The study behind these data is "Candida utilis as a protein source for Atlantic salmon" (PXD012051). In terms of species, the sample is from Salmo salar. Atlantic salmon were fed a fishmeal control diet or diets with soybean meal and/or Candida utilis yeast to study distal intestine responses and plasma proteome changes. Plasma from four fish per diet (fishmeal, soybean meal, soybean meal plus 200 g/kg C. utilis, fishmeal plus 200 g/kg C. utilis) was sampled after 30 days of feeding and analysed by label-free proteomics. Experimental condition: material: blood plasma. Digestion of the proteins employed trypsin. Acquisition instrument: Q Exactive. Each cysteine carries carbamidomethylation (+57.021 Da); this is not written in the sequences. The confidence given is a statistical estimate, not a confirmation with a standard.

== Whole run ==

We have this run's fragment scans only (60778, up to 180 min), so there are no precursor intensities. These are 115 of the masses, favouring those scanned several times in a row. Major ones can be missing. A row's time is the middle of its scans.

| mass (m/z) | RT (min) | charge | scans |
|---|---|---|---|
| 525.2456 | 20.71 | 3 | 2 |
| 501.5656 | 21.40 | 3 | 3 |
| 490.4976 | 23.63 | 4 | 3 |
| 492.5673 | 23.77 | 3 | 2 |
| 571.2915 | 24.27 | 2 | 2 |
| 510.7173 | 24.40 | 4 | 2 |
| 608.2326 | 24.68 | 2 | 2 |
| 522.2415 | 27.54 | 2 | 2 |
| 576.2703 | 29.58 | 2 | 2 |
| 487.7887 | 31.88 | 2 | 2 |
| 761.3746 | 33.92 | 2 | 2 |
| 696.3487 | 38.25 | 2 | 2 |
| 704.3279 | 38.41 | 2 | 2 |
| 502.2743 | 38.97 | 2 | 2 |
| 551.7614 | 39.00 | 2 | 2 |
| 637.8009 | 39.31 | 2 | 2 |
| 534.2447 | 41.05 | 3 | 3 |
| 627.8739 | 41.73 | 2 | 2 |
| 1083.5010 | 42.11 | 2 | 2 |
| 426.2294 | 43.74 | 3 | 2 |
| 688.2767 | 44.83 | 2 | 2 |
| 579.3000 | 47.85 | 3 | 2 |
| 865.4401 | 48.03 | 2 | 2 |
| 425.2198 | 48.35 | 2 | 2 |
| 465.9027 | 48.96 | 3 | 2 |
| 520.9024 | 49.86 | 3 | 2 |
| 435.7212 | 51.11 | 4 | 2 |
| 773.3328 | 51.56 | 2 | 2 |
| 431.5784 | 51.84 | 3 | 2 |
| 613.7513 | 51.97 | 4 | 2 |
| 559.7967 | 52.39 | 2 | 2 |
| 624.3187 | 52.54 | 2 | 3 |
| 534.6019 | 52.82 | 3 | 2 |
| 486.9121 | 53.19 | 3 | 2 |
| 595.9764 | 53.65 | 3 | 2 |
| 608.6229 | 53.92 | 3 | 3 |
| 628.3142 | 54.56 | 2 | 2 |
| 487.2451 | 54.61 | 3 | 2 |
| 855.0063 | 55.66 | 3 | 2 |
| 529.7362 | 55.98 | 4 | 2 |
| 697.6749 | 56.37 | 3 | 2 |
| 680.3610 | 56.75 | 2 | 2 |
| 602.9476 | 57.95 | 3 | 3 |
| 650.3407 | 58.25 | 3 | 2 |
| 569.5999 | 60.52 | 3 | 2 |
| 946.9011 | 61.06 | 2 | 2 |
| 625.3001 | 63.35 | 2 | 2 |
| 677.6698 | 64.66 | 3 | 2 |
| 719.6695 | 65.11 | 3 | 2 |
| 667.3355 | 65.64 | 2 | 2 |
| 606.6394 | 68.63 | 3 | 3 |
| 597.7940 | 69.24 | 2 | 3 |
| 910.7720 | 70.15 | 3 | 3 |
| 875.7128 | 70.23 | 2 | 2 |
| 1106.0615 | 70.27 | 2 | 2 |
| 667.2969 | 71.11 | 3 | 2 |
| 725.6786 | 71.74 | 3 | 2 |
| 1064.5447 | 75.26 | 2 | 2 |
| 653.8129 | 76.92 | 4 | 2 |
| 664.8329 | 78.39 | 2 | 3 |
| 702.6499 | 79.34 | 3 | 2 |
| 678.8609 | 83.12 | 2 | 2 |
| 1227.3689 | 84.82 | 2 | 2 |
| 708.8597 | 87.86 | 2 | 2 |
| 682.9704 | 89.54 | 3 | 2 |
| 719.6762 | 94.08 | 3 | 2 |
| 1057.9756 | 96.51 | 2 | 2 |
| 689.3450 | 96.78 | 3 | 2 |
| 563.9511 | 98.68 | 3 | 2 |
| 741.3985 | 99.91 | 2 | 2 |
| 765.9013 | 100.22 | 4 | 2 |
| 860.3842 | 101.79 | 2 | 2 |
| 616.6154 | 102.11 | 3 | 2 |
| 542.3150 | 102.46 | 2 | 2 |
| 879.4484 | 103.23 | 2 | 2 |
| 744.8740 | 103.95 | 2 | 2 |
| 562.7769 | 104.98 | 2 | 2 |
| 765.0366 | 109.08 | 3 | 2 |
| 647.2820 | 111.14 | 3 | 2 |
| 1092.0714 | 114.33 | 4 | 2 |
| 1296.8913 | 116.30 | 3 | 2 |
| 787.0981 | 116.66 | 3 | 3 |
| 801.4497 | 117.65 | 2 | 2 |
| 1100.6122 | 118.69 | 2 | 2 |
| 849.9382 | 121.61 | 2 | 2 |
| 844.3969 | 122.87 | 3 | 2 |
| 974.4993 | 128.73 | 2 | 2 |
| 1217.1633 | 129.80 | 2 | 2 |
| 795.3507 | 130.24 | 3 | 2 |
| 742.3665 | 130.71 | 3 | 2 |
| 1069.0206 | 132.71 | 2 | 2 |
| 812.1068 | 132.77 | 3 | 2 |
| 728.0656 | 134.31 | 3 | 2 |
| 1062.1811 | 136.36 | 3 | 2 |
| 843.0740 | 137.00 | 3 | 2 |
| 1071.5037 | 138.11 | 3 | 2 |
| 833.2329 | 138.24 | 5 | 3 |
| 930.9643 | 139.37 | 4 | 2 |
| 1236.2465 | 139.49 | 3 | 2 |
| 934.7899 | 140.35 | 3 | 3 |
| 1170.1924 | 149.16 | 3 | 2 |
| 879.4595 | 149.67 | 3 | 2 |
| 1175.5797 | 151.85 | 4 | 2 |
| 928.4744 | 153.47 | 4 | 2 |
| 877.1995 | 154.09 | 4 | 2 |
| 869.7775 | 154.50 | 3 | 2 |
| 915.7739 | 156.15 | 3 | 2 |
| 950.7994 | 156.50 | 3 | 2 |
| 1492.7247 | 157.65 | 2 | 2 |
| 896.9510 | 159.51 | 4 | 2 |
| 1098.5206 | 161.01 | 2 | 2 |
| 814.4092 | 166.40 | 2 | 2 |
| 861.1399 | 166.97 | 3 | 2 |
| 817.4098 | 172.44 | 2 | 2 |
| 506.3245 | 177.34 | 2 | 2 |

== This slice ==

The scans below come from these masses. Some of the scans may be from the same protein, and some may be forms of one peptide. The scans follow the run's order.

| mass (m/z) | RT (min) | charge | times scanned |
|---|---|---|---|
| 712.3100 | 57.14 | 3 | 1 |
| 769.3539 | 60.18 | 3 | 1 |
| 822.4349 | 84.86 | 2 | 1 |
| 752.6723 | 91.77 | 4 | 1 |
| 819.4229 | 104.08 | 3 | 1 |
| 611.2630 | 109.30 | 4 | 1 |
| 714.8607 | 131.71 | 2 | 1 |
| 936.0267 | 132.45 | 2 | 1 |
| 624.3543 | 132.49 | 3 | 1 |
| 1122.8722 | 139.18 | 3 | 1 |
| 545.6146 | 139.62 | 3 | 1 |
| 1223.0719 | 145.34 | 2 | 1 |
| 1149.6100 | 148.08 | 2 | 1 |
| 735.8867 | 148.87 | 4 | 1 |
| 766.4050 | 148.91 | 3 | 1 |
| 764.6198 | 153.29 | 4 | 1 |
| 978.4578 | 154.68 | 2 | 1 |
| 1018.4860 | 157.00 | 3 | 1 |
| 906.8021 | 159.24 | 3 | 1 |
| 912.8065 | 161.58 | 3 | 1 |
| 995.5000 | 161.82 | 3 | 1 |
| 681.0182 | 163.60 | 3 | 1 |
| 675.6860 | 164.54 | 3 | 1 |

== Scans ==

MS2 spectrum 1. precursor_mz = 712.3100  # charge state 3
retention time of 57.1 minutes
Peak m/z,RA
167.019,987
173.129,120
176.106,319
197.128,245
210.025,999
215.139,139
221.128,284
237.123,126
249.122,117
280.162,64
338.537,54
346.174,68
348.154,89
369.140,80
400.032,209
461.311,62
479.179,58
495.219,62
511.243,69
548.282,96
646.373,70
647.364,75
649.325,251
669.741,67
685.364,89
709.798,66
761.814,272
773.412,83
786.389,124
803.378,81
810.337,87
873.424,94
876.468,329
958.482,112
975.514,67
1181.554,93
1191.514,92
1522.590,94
Fragment matches: 221.13 a_2+, 249.12 b_2+, 495.22 b_4-H2O+, 548.28 y_5+, 649.33 y_6+, 761.81 y_14++, 786.39 y_7+, 873.42 y_8+, 1191.51 y_11+
Sequences that fit:
1. FTYTVSEDGCTSHTGTWGK selected as M+1 (90%)
From: Collagen alpha-1(I) chain (LOC106610502, A0A1S3SM10)

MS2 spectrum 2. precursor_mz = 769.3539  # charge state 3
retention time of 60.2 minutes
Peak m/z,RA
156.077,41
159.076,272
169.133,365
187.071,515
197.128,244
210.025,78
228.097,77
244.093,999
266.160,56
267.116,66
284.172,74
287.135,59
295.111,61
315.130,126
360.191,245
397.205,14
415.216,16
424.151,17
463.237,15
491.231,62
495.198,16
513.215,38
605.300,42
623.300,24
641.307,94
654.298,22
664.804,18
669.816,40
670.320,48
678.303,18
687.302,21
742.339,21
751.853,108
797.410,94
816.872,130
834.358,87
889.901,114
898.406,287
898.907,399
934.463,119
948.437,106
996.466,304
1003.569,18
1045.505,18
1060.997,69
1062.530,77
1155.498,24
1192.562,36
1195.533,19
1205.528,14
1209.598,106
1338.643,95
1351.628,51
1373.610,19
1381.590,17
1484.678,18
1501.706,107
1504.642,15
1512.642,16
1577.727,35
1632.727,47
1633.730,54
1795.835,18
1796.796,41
Fragment matches: 159.08 a_2+, 169.13 int(PV-CO), 187.07 b_2+, 197.13 int(PV), 244.09 b_3+, 266.16 y_2-H2O+, 267.12 int(YM-CO), 284.17 y_2+, 287.14 a_4+, 295.11 int(YM), 315.13 b_4+, 360.19 int(PVY), 415.22 y_3+, 424.15 int(MYE), 491.23 int(PVYM), 605.30 y_9++, 623.30 y_5-H2O+, 641.31 y_5+, 654.30 int(PVYMY), 669.82 y_10++, 670.32 y_10++ M+1, 742.34 y_11-H2O++, 797.41 y_6+, 816.87 y_12++, 889.90 y_13-NH3++, 898.41 y_13++, 898.91 y_13++ M+1, 934.46 y_7+, 996.47 y_15++, 1045.51 y_8-NH3+, 1062.53 y_8+, 1192.56 y_9-NH3+, 1209.60 y_9+, 1338.64 y_10+, 1484.68 y_11-NH3+, 1501.71 y_11+, 1632.73 y_12+, 1633.73 y_12+ M+1, 1795.84 y_13+
Sequences that fit:
1. DAGAPVYMYEFQHRPEMHK (99%)
From: Carboxylic ester hydrolase (ces3, A0A1S3KM69)

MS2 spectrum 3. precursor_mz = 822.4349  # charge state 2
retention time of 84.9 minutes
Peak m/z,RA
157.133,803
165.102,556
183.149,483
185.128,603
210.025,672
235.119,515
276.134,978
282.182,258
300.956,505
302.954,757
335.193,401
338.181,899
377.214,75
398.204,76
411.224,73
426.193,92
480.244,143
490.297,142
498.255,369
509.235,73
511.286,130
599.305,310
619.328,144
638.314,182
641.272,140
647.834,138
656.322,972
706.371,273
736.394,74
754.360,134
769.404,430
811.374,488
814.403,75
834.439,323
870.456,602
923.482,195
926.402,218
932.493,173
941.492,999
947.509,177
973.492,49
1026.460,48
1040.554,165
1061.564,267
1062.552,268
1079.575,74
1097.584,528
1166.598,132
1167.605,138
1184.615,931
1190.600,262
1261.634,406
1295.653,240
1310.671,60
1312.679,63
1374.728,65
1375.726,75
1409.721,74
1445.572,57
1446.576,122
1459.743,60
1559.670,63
Fragment matches: 157.13 a_2+, 185.13 b_2+, 276.13 int(FQ), 335.19 y_3+, 480.24 y_4-H2O+, 498.26 y_4+, 599.31 y_5+, 638.31 y_6-H2O+, 647.83 y_13-H2O++, 656.32 y_6+, 769.40 y_7+, 870.46 y_8+, 923.48 y_9-H2O+, 941.49 y_9+, 1040.55 y_10+, 1079.58 y_11-H2O+, 1097.58 y_11+, 1166.60 y_12-H2O+, 1167.61 y_12-H2O+ M+1, 1184.62 y_12+, 1295.65 y_13-NH3+, 1312.68 y_13+, 1459.74 y_14+
Sequences that fit:
1. AIFQSGVATLGTYTSK (99%)
From: Carboxylic ester hydrolase (ces3, A0A1S3KM69)
Likely co-fragmented peptide: VAPLAENLQSELTTR (2+, m/z 821.45): 377.21 y_3+, 490.30 y_4+, 706.37 y_6+, 947.51 y_8+, 1061.56 y_9+, 1190.60 y_10+, 1261.63 y_11+, 1374.73 y_12+

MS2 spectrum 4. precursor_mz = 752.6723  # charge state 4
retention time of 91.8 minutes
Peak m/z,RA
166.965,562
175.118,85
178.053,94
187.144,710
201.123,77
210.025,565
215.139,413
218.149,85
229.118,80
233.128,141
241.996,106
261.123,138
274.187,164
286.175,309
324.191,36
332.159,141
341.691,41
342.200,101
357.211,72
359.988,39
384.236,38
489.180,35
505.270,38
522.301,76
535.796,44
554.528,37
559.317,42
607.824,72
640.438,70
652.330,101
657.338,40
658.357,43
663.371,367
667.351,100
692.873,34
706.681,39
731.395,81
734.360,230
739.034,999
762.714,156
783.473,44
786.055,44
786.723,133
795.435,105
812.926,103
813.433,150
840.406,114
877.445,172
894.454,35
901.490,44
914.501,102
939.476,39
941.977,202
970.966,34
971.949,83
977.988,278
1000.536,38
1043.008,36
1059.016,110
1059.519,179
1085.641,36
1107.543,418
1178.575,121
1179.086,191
Fragment matches: 201.12 y_2-NH3+, 218.15 y_2+, 341.69 b_6++, 535.80 b_9++, 607.82 b_11++, 640.44 y_6+, 692.87 b_13++, 1085.64 y_10+
Sequences that fit:
1. GLFHRAIFQSGVATLGTYTSKEPLVIAK selected as M+3 (35%)
From: Carboxylic ester hydrolase (ces3, A0A1S3KM69), if the peptide is right

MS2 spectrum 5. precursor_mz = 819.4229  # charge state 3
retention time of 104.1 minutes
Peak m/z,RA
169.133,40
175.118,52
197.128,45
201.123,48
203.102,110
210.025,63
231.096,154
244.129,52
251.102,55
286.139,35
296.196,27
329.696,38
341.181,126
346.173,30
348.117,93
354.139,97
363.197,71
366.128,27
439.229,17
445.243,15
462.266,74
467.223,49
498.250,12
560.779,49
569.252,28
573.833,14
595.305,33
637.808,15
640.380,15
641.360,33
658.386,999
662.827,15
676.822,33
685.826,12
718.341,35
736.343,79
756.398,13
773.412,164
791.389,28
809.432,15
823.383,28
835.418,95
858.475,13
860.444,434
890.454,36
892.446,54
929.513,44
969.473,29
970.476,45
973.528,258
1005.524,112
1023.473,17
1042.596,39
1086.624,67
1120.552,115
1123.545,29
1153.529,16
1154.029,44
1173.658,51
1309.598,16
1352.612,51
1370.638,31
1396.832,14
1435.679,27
Fragment matches: 169.13 int(PV-CO), 175.12 y_1+, 197.13 int(PV), 201.12 int(SL), 203.10 a_2+, 231.10 b_2+, 244.13 int(DK), 251.10 int(YS), 286.14 int(GID), 296.20 int(PVV), 329.70 y_6++, 346.17 y_3-NH3+, 348.12 int(DYS-H2O), 363.20 y_3+, 366.13 int(DYS), 445.24 y_4-NH3+, 462.27 y_4+, 560.78 b_10++, 640.38 y_6-H2O+, 641.36 y_6-NH3+, 658.39 y_6+, 676.82 b_12-H2O++, 685.83 b_12++, 718.34 b_6-H2O+, 736.34 b_6+, 773.41 y_7+, 835.42 b_7+, 860.44 y_8+, 892.45 b_8+, 973.53 y_9+, 1005.52 b_9+, 1086.62 y_10+, 1120.55 b_10+, 1173.66 y_11+, 1370.64 b_12+
Sequences that fit:
1. TEVDKYVGIDYSLLSDPVVTSR (99%)
From: Phospholipid transfer protein-like (LOC106583677, A0A1S3P7R9)

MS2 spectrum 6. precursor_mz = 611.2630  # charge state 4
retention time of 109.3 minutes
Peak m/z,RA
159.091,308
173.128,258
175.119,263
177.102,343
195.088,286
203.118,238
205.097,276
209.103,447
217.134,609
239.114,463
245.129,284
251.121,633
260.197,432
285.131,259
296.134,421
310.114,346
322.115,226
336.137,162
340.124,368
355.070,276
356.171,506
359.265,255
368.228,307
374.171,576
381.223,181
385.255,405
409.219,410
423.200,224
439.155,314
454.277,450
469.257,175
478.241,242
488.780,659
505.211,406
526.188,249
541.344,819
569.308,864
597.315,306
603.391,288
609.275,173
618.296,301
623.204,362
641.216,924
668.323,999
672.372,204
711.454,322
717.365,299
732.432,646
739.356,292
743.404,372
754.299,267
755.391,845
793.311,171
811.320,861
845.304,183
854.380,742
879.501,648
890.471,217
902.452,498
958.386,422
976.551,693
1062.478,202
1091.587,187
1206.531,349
Fragment matches: 159.09 Imm-W, 260.20 y_2+, 310.11 int(N[Deamidated]GH), 322.12 b_3-H2O+, 336.14 int(GFM), 340.12 b_3+, 423.20 int(N[Deamidated]GHI), 439.16 int(DHAD), 454.28 y_4+, 526.19 b_5+, 569.31 y_5+, 623.20 b_6-H2O+, 641.22 b_6+, 754.30 b_7+, 755.39 y_6+, 793.31 b_8-H2O+, 811.32 b_8+, 902.45 y_7+, 958.39 b_9+, 1062.48 y_8+, 1206.53 y_10+
Sequences that fit:
1. SDHADDIGFMFGSCFWN[Deamidated]GHIK (99%)
From: Carboxylic ester hydrolase (ces3, A0A1S3KM69)

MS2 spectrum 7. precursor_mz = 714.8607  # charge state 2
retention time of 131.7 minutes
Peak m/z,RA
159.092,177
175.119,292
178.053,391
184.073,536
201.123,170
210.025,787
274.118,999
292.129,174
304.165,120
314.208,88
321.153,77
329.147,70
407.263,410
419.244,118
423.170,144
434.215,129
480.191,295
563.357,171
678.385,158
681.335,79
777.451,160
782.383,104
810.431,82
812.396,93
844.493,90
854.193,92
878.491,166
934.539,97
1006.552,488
Fragment matches: 201.12 int(TV), 274.12 b_2-H2O+, 292.13 b_2+, 304.17 int(GVF), 407.26 y_3+, 423.17 b_3+, 480.19 b_4+, 563.36 y_5+, 678.39 y_6+, 777.45 y_7+, 878.49 y_8+, 1006.55 y_10+
Sequences that fit:
1. [Carbamyl]-TFMGATVDGVFLK (90%)
From: Carboxylic ester hydrolase (ces3, A0A1S3KM69)

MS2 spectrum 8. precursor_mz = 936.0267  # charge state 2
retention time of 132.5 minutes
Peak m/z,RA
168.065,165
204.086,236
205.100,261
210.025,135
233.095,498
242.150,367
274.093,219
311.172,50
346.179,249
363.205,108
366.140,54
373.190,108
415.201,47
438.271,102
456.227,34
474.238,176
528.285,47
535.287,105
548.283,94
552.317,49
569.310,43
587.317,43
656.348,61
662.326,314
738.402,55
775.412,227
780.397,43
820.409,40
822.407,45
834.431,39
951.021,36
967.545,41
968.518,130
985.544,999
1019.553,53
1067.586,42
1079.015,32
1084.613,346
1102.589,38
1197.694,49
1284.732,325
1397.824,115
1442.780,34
Fragment matches: 205.10 a_2+, 233.10 b_2+, 242.15 int(LQ), 346.18 b_3+, 373.19 int(MLQ), 438.27 int(PIIN), 456.23 b_4-H2O+, 474.24 b_4+, 548.28 y_4+, 552.32 int(PIINN), 569.31 b_5-H2O+, 587.32 b_5+, 656.35 b_6-H2O+, 662.33 y_5+, 775.41 y_6+, 967.55 y_8-H2O+, 968.52 y_8-NH3+, 985.54 y_8+, 1067.59 y_9-NH3+, 1084.61 y_9+, 1197.69 y_10+, 1284.73 y_11+, 1397.82 y_12+
Sequences that fit:
1. TMLQISIVPIINNWTK (99%)
From: Phospholipid transfer protein-like (LOC106583677, A0A1S3P7R9)

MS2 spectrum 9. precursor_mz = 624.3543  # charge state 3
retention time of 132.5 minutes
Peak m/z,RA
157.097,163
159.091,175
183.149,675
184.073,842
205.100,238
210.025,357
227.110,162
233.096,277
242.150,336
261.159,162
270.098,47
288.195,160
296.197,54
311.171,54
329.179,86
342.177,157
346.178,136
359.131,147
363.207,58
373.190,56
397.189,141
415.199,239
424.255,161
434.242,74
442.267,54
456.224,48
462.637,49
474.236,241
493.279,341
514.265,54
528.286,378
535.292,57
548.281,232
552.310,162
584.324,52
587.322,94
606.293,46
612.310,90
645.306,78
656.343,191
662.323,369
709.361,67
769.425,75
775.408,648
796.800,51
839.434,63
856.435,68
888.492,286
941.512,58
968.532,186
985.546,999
Same neutral mass as scan 8, at another charge and at about the same time. The peaks in common include scan 8's b_2+, b_3+, b_4+, b_5+, y_4+, y_5+, y_6+ and y_8+.
Fragment matches: 159.09 Imm-W, 205.10 a_2+, 233.10 b_2+, 242.15 int(LQ), 311.17 int(QIS-H2O), 329.18 int(QIS), 342.18 int(INN), 346.18 b_3+, 373.19 int(MLQ), 434.24 y_3+, 442.27 int(LQIS), 456.22 b_4-H2O+, 474.24 b_4+, 493.28 y_8++, 548.28 y_4+, 552.31 int(PIINN), 587.32 b_5+, 645.31 y_5-NH3+, 656.34 b_6-H2O+, 662.32 y_5+, 769.43 b_7-H2O+, 775.41 y_6+, 888.49 y_7+, 968.53 y_8-NH3+, 985.55 y_8+
Sequences that fit:
1. TMLQISIVPIINNWTK (99%)
From: Phospholipid transfer protein-like (LOC106583677, A0A1S3P7R9)

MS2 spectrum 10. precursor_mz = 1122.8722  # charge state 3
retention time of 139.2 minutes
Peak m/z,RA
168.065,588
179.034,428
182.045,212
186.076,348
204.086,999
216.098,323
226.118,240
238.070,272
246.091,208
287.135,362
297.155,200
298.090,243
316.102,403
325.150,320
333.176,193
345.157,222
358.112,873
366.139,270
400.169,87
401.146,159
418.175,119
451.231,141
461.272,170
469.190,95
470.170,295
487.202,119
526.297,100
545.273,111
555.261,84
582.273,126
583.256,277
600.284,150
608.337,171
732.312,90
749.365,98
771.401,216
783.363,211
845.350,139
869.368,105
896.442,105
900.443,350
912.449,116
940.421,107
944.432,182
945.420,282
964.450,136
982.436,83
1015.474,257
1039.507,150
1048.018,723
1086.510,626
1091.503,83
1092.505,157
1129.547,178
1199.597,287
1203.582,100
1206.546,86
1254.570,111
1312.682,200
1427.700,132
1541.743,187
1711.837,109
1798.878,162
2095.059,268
Fragment matches: 216.10 b_2+, 226.12 int(PAG), 246.09 int(MN), 287.14 b_3+, 297.16 int(PAGA), 333.18 y_3+, 345.16 int(MNV), 400.17 b_4-H2O+, 401.15 b_4-NH3+, 418.18 b_4+, 461.27 y_4+, 487.20 b_5-H2O+, 600.28 b_6-H2O+, 608.34 y_5+, 732.31 b_7-NH3+, 771.40 y_6+, 900.44 y_7+, 944.43 b_9-H2O+, 945.42 b_9-NH3+, 1015.47 y_8+, 1039.51 y_20-NH3++, 1048.02 y_20++, 1086.51 y_9+, 1091.50 b_10-H2O+, 1129.55 y_21++, 1199.60 y_10+, 1254.57 b_11-H2O+, 1312.68 y_11+, 1427.70 y_12+, 1541.74 y_13+, 1711.84 y_15+, 1798.88 y_16+
Sequences that fit:
1. QSAMSIMNVFYPAGASGLNDLIADEYFKDAK (99%)
From: Carboxylic ester hydrolase (ces3, A0A1S3KM69)

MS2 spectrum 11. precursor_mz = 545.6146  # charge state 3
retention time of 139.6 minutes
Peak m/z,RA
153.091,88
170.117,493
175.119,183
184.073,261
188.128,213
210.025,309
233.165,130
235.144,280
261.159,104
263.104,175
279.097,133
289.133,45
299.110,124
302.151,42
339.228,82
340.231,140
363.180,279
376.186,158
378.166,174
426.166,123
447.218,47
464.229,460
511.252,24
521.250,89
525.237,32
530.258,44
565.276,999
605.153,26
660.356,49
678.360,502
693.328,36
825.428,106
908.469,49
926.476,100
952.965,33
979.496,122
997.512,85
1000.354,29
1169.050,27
Fragment matches: 175.12 y_1+, 233.17 int(FL-CO), 235.14 a_2+, 261.16 int(FL), 263.10 int(DF), 279.10 int(YD), 289.13 y_2-NH3+, 363.18 y_3+, 376.19 int(DFL), 378.17 b_3+, 426.17 int(YDF), 464.23 y_4+, 525.24 b_4+, 565.28 y_5+, 660.36 y_6-H2O+, 678.36 y_6+, 825.43 y_7+, 908.47 y_8-H2O+, 926.48 y_8+, 979.50 y_9-H2O+, 997.51 y_9+
Sequences that fit:
1. VYDFLATFLTTGMR (99%)
From: Phospholipid transfer protein-like (LOC106583677, A0A1S3P7R9)

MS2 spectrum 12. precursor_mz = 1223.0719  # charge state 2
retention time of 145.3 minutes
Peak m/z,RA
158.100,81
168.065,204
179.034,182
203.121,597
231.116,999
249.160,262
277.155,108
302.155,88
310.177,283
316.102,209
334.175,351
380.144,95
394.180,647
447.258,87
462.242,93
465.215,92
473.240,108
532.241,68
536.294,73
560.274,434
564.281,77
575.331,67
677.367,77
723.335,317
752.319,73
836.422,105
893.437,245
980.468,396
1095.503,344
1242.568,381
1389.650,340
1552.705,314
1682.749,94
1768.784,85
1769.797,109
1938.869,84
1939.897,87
Fragment matches: 203.12 a_2+, 231.12 b_2+, 249.16 int(YL-CO), 277.16 int(YL), 310.18 y_2+, 334.18 int(YLG), 380.14 int(SEY), 394.18 b_3+, 447.26 int(YLGL), 473.24 y_3+, 536.29 a_5+, 560.27 y_4+, 564.28 b_5+, 677.37 b_6+, 723.34 y_5+, 836.42 y_6+, 893.44 b_8+, 980.47 y_8+, 1095.50 y_9+, 1242.57 y_10+, 1389.65 y_11+, 1552.71 b_13+, 1768.78 y_14+, 1769.80 y_14+ M+1, 1938.87 y_16+
Sequences that fit:
1. MVYLGLSEYFFDSGLYSYYK (99%)
From: Phospholipid transfer protein-like (LOC106583677, A0A1S3P7R9)

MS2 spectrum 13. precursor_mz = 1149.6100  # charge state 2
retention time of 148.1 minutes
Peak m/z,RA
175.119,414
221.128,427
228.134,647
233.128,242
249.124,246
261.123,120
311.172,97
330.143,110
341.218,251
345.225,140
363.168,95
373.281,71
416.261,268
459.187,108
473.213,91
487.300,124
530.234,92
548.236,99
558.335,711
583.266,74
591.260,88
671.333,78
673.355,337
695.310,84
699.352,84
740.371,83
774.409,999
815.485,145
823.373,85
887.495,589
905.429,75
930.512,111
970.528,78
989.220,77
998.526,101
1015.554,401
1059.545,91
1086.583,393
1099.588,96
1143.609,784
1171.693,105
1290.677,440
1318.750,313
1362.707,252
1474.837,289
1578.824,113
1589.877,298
Fragment matches: 221.13 a_2+, 249.12 b_2+, 373.28 y_3+, 591.26 b_6-H2O+, 815.49 y_7+, 823.37 b_8+, 930.51 y_8+, 1171.69 y_10+, 1318.75 y_11+, 1474.84 y_13+, 1589.88 y_14+
Sequences that fit:
1. TFMGATVDGVFLKDLAEELLK selected as M+1 (90%)
From: Carboxylic ester hydrolase (ces3, A0A1S3KM69)

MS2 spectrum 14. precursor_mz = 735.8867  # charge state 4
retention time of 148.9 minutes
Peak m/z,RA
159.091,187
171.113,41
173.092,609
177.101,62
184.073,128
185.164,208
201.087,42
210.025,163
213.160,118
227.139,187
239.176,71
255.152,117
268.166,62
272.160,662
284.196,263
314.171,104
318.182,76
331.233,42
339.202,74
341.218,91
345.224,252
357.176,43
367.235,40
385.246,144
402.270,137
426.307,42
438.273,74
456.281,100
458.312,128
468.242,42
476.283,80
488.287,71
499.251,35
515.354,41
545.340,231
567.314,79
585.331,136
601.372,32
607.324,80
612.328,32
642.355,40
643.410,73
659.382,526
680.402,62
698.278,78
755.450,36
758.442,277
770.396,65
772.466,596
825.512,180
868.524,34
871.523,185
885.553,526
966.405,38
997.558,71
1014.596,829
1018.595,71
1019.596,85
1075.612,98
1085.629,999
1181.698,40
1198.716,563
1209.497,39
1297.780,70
Fragment matches: 159.09 Imm-W, 171.11 b_2+, 284.20 b_3+, 331.23 y_3+, 385.25 y_4-NH3+, 402.27 y_4+, 515.35 y_5+, 601.37 b_6+, 643.41 y_6+, 758.44 y_7+, 871.52 y_8+, 1018.60 y_9+, 1019.60 y_9+ M+1, 1075.61 y_10+
Sequences that fit:
1. LGILGFLSTGDEHAPGNWGFLDQIAALK (90%)
From: Carboxylic ester hydrolase (ces3, A0A1S3KM69)
Likely co-fragmented peptide: TAVLAELLNSLGLR (2+, m/z 735.44): 173.09 b_2+, 272.16 b_3+, 345.22 y_3+, 456.28 b_5+, 545.34 y_5+, 659.38 y_6+, 772.47 y_7+, 885.55 y_8+, 1014.60 y_9+, 1085.63 y_10+, 1198.72 y_11+, 1297.78 y_12+

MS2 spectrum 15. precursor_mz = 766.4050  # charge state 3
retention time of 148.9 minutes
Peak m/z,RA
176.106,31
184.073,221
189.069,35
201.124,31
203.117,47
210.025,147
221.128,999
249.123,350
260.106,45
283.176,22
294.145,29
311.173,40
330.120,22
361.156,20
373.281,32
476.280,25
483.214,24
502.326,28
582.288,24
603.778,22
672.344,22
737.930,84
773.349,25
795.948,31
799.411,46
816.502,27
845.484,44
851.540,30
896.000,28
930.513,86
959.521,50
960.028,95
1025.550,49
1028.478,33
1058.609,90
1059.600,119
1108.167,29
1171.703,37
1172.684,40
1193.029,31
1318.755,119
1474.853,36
Fragment matches: 189.07 int(MG), 201.12 int(TV), 221.13 a_2+, 249.12 b_2+, 260.11 int(MGA), 361.16 int(MGAT), 373.28 y_3+, 502.33 y_4+, 737.93 y_13++, 930.51 y_8+, 1058.61 y_9+, 1171.70 y_10+, 1318.76 y_11+, 1474.85 y_13+
Sequences that fit:
1. TFMGATVDGVFLKDLAEELLK (90%)
From: Carboxylic ester hydrolase (ces3, A0A1S3KM69)

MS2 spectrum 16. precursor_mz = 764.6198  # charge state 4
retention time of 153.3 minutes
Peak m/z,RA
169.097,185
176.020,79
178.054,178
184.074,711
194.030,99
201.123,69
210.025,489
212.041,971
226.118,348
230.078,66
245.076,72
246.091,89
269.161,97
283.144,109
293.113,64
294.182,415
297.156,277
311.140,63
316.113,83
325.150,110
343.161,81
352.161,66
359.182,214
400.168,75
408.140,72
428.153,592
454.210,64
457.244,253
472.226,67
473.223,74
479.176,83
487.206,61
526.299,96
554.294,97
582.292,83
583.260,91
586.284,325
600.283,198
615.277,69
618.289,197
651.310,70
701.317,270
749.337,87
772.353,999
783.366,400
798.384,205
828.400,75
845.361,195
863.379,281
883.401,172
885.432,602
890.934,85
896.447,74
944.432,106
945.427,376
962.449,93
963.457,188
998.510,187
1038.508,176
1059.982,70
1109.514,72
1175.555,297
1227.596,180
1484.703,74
Fragment matches: 169.10 int(PA), 201.12 int(SI), 226.12 int(PAG), 230.08 int(ND), 245.08 int(DE), 246.09 int(MN), 283.14 int(FY-CO), 293.11 int(EY), 294.18 y_2+, 297.16 int(PAGA), 311.14 int(FY), 316.11 int(ADE), 343.16 int(LND), 400.17 b_4-H2O+, 408.14 int(DEY), 457.24 y_3+, 479.18 int(ADEY), 487.21 b_5-H2O+, 586.28 y_4+, 600.28 b_6-H2O+, 618.29 b_6+, 701.32 y_5+, 749.34 b_7+, 772.35 y_6+, 798.38 y_15-NH3++, 845.36 b_8-H2O+, 863.38 b_8+, 885.43 y_7+, 890.93 y_17++, 944.43 b_9-H2O+, 945.43 b_9-NH3+, 962.45 b_9+, 963.46 y_18-H2O++, 998.51 y_8+, 1109.51 b_10+, 1227.60 y_10+, 1484.70 y_13+
Sequences that fit:
1. QSAMSIMNVFYPAGASGLNDLIADEYFK selected as M+3 (99%)
From: Carboxylic ester hydrolase (ces3, A0A1S3KM69)

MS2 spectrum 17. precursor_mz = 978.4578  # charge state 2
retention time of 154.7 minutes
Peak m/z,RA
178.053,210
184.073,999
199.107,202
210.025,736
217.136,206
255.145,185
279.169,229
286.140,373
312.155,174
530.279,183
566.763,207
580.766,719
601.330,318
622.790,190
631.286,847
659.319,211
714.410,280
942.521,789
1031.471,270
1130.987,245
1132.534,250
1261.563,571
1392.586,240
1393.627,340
Fragment matches: 199.11 b_2+, 279.17 y_2+, 286.14 int(LGD), 566.76 b_10++, 631.29 b_11++, 1031.47 b_9+, 1132.53 b_10+, 1261.56 b_11+
Sequences that fit:
1. TPEDIRDGFTEMLGDLF (90%)
From: Carboxylic ester hydrolase (ces3, A0A1S3KM69)

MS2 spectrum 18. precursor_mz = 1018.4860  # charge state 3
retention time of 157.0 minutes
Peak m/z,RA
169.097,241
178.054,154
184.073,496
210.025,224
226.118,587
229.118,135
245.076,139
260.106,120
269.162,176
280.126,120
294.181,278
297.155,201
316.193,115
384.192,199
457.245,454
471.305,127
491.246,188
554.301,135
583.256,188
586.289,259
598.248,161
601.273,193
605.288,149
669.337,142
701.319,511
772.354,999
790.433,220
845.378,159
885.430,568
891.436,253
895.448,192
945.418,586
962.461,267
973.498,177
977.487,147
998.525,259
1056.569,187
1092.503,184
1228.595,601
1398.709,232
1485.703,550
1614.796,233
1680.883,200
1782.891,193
Compared with scan 10, the neutral mass is about 313.16 Da lighter. Moved by the same mass, divided by the ion's charge: that scan's y_13+ to 1228.60 (y_10+ here), y_16+ to 1485.70 (y_13+ here), y_20++ to 891.44 (y_17++ here).
Fragment matches: 169.10 int(PA), 226.12 int(PAG), 229.12 int(LN[Deamidated]), 245.08 int(DE), 294.18 y_2+, 297.16 int(PAGA), 384.19 int(PAGAS), 457.25 y_3+, 491.25 y_8-NH3++, 586.29 y_4+, 601.27 b_6-NH3+, 701.32 y_5+, 772.35 y_6+, 845.38 b_8-H2O+, 885.43 y_7+, 891.44 y_17++, 945.42 b_9-NH3+, 962.46 b_9+, 998.53 y_8+, 1092.50 b_10-NH3+, 1228.60 y_10+, 1485.70 y_13+
Sequences that fit:
1. QSAMSIMNVFYPAGASGLN[Deamidated]DLIADEYFK (85%)
From: Carboxylic ester hydrolase (ces3, A0A1S3KM69)

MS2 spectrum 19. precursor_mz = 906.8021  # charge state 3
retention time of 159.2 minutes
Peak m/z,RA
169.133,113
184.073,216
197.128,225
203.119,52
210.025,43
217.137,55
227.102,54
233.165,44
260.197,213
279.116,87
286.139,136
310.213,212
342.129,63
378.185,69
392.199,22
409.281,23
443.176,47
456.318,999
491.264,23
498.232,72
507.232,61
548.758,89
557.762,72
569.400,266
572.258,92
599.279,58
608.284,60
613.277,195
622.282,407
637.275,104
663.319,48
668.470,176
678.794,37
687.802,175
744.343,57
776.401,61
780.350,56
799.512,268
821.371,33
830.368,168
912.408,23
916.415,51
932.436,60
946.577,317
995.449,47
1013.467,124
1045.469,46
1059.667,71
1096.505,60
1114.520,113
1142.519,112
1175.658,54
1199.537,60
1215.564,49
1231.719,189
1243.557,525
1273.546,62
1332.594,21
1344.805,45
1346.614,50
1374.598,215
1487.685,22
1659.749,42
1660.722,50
Fragment matches: 169.13 int(PV-CO), 197.13 int(PV), 227.10 int(PE), 260.20 y_2+, 279.12 int(FM), 286.14 int(LGD), 310.21 int(VLP), 342.13 int(PED), 378.19 int(FMV), 392.20 int(LFM), 409.28 int(VLPV), 443.18 b_4+, 456.32 y_4+, 498.23 b_9-H2O++, 507.23 b_9++, 548.76 b_10-H2O++, 557.76 b_10++, 569.40 y_5+, 613.28 b_11-H2O++, 622.28 b_11++, 668.47 y_6+, 678.79 b_12-H2O++, 687.80 b_12++, 744.34 b_13++, 799.51 y_7+, 821.37 b_15-H2O++, 830.37 b_15++, 946.58 y_8+, 995.45 b_9-H2O+, 1013.47 b_9+, 1059.67 y_9+, 1096.51 b_10-H2O+, 1114.52 b_10+, 1215.56 a_11+, 1231.72 y_11+, 1243.56 b_11+, 1344.81 y_12+, 1374.60 b_12+, 1487.69 b_13+
Sequences that fit:
1. TPEDIRD[Dehydrated]GFTEMLGDLFMVLPVIK (75%)
From: Carboxylic ester hydrolase (ces3, A0A1S3KM69), if the peptide is right

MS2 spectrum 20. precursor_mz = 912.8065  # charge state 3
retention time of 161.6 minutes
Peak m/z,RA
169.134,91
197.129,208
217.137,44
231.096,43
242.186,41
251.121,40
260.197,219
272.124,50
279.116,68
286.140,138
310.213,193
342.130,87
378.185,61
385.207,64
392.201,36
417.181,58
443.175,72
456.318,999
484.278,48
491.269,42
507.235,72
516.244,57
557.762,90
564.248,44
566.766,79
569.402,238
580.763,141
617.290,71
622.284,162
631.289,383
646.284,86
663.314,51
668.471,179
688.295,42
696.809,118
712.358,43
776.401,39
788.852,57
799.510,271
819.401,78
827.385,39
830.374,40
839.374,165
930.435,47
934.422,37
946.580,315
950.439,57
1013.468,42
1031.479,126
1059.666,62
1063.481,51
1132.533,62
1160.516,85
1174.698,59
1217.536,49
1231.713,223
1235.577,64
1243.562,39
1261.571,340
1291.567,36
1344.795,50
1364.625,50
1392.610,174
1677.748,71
Compared with scan 17, the neutral mass is about 780.50 Da heavier. The peaks in common include that scan's b_9+, b_10+, b_10++, b_11+ and b_11++. Shifted by that mass: scan 17's y_2+ to 1059.67 (y_9+ here).
Fragment matches: 169.13 int(PV-CO), 197.13 int(PV), 231.10 int(TE), 242.19 y_2-H2O+, 251.12 int(FM-CO), 260.20 y_2+, 279.12 int(FM), 286.14 int(LGD), 310.21 int(VLP), 342.13 int(PED), 378.19 int(FMV), 392.20 int(LFM), 417.18 int(MLGD), 443.18 b_4+, 456.32 y_4+, 491.27 int(LFMV), 507.24 b_9-H2O++, 516.24 b_9++, 557.76 b_10-H2O++, 566.77 b_10++, 569.40 y_5+, 622.28 b_11-H2O++, 631.29 b_11++, 668.47 y_6+, 688.30 b_12-NH3++, 696.81 b_12++, 712.36 b_6+, 799.51 y_7+, 827.39 b_7+, 830.37 b_15-H2O++, 839.37 b_15++, 946.58 y_8+, 1013.47 b_9-H2O+, 1031.48 b_9+, 1059.67 y_9+, 1132.53 b_10+, 1174.70 y_10+, 1231.71 y_11+, 1243.56 b_11-H2O+, 1261.57 b_11+, 1344.80 y_12+, 1392.61 b_12+, 1677.75 b_15+
Sequences that fit:
1. TPEDIRDGFTEMLGDLFMVLPVIK (99%)
From: Carboxylic ester hydrolase (ces3, A0A1S3KM69)

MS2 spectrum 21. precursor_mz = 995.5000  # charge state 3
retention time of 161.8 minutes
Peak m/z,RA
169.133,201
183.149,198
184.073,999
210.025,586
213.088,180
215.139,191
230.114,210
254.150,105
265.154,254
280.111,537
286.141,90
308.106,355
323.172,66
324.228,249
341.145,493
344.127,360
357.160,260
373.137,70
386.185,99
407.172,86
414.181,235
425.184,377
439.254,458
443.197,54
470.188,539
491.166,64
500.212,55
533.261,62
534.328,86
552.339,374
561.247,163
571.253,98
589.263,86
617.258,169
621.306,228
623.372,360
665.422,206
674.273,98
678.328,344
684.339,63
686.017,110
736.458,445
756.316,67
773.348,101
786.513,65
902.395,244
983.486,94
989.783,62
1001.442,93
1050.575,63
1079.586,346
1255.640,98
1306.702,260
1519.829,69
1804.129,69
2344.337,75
Fragment matches: 183.15 a_2+, 254.15 int(VGP), 265.15 y_2+, 286.14 int(GVE), 324.23 b_3+, 341.15 int(PDQ), 344.13 int(PMD), 357.16 int(PVC), 373.14 int(DQE), 407.17 y_3-H2O+, 414.18 int(GPVC), 425.18 y_3+, 439.25 int(PIID), 443.20 int(PMDV), 470.19 int(PDQE), 500.21 int(PMDVG), 534.33 b_5-H2O+, 552.34 b_5+, 571.25 int(PMDVGA), 617.26 int(PDQEF), 621.31 y_5+, 623.37 int(PIIDIA), 665.42 b_6+, 674.27 int(PDQEFG), 678.33 y_6+, 736.46 b_7+, 1079.59 b_10+, 1306.70 b_13+
Sequences that fit:
1. LPIIDIAPMDVGAPDQEFGVEVGPVCFV (90%)
From: Collagen alpha-1(I) chain (LOC106610502, A0A1S3SM10)

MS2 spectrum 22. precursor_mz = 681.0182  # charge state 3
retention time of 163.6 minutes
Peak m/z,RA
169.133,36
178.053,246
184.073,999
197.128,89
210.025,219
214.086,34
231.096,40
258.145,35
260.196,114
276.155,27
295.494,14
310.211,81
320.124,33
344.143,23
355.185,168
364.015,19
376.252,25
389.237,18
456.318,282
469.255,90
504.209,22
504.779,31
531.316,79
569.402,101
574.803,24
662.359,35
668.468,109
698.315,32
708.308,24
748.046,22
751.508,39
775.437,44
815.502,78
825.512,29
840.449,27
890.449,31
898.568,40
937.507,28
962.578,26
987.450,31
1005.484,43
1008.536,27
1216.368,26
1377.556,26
Relative to scan 20, this peptide measures about 695.36 Da lighter. The peaks in common include scan 20's y_2+, y_4+, y_5+ and y_6+.
Fragment matches: 260.20 y_2+, 310.21 int(VLP), 320.12 b_3+, 456.32 y_4+, 569.40 y_5+, 668.47 y_6+, 751.51 y_7-CH4SO+, 815.50 y_7+, 962.58 y_8+
Sequences that fit:
1. DGFTEMLGDLFM[Oxidation]VLPVIK (90%)
From: Carboxylic ester hydrolase (ces3, A0A1S3KM69)

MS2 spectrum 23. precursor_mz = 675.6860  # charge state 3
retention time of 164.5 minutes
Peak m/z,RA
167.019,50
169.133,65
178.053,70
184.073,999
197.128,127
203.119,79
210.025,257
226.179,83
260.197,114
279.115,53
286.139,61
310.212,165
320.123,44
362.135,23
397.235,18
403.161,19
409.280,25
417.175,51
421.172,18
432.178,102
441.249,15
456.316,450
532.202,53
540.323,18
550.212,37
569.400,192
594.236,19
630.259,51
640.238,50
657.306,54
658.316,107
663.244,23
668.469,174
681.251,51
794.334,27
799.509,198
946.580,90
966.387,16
Compared with scan 22, this peptide measures about 16.00 Da lighter. The peaks in common include that scan's b_3+, y_2+, y_4+, y_5+ and y_6+. Shifted by that mass: scan 22's y_7+ to 799.51, y_8+ to 946.58.
Fragment matches: 260.20 y_2+, 286.14 int(LGD), 310.21 int(VLP), 320.12 b_3+, 362.14 int(TEM), 403.16 b_4-H2O+, 409.28 int(VLPV), 421.17 b_4+, 441.25 int(MVLP), 456.32 y_4+, 532.20 b_5-H2O+, 550.21 b_5+, 569.40 y_5+, 663.24 b_6-H2O+, 668.47 y_6+, 681.25 b_6+, 794.33 b_7+, 799.51 y_7+, 946.58 y_8+, 966.39 b_9+
Sequences that fit:
1. DGFTEMLGDLFMVLPVIK (99%)
From: Carboxylic ester hydrolase (ces3, A0A1S3KM69)

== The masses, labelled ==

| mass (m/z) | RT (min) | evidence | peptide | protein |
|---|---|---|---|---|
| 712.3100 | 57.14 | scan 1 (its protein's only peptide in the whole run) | FTYTVSEDGCTSHTGTWGK selected as M+1 | Collagen alpha-1(I) chain (A0A1S3SM10) (rests on one peptide) |
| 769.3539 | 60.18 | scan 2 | DAGAPVYMYEFQHRPEMHK | ces3 |
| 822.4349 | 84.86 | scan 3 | AIFQSGVATLGTYTSK | ces3 |
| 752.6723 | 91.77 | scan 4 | GLFHRAIFQSGVATLGTYTSKEPLVIAK selected as M+3 (only a guess) | ces3, if the peptide is right |
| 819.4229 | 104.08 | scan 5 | TEVDKYVGIDYSLLSDPVVTSR | Phospholipid transfer protein-like (A0A1S3P7R9) |
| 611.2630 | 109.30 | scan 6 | SDHADDIGFMFGSCFWN[Deamidated]GHIK | ces3 |
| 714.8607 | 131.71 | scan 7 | [Carbamyl]-TFMGATVDGVFLK | ces3 |
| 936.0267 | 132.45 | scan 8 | TMLQISIVPIINNWTK | Phospholipid transfer protein-like (A0A1S3P7R9) |
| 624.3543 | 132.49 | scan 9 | TMLQISIVPIINNWTK | Phospholipid transfer protein-like (A0A1S3P7R9) |
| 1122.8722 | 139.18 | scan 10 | QSAMSIMNVFYPAGASGLNDLIADEYFKDAK | ces3 |
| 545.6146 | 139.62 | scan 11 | VYDFLATFLTTGMR | Phospholipid transfer protein-like (A0A1S3P7R9) |
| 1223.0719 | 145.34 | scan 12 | MVYLGLSEYFFDSGLYSYYK | Phospholipid transfer protein-like (A0A1S3P7R9) |
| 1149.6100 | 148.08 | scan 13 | TFMGATVDGVFLKDLAEELLK selected as M+1 | ces3 |
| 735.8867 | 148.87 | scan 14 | LGILGFLSTGDEHAPGNWGFLDQIAALK | ces3 |
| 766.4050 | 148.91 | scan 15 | TFMGATVDGVFLKDLAEELLK | ces3 |
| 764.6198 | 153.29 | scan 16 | QSAMSIMNVFYPAGASGLNDLIADEYFK selected as M+3 | ces3 |
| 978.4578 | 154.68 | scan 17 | TPEDIRDGFTEMLGDLF | ces3 |
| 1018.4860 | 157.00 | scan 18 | QSAMSIMNVFYPAGASGLN[Deamidated]DLIADEYFK | ces3 |
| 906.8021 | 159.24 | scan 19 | TPEDIRD[Dehydrated]GFTEMLGDLFMVLPVIK (uncertain) | ces3, if the peptide is right |
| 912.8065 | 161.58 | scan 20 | TPEDIRDGFTEMLGDLFMVLPVIK | ces3 |
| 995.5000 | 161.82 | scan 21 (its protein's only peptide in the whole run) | LPIIDIAPMDVGAPDQEFGVEVGPVCFV | Collagen alpha-1(I) chain (A0A1S3SM10) (rests on one peptide) |
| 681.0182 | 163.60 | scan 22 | DGFTEMLGDLFM[Oxidation]VLPVIK | ces3 |
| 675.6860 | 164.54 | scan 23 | DGFTEMLGDLFMVLPVIK | ces3 |

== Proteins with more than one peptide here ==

- Scans 1 and 21: 2 peptides of Collagen alpha-1(I) chain (LOC106610502, A0A1S3SM10). These scans cover residues 1402-1420 and 1433-1460 of its 1460 residues.
- Scans 2, 3, 6, 7, 10, 13, 14, 15, 16, 17, 18, 20, 22 and 23: 11 peptides of Carboxylic ester hydrolase (ces3, A0A1S3KM69). These scans cover residues 187-214, 258-273, 317-337, 375-429, 436-454 and 463-483 of its 569 residues. Scans 4 and 19 may belong here too.
- Scans 5, 8, 9, 11 and 12: 4 peptides of Phospholipid transfer protein-like (LOC106583677, A0A1S3P7R9). These scans cover residues 166-179, 209-230, 265-284 and 418-433 of its 486 residues.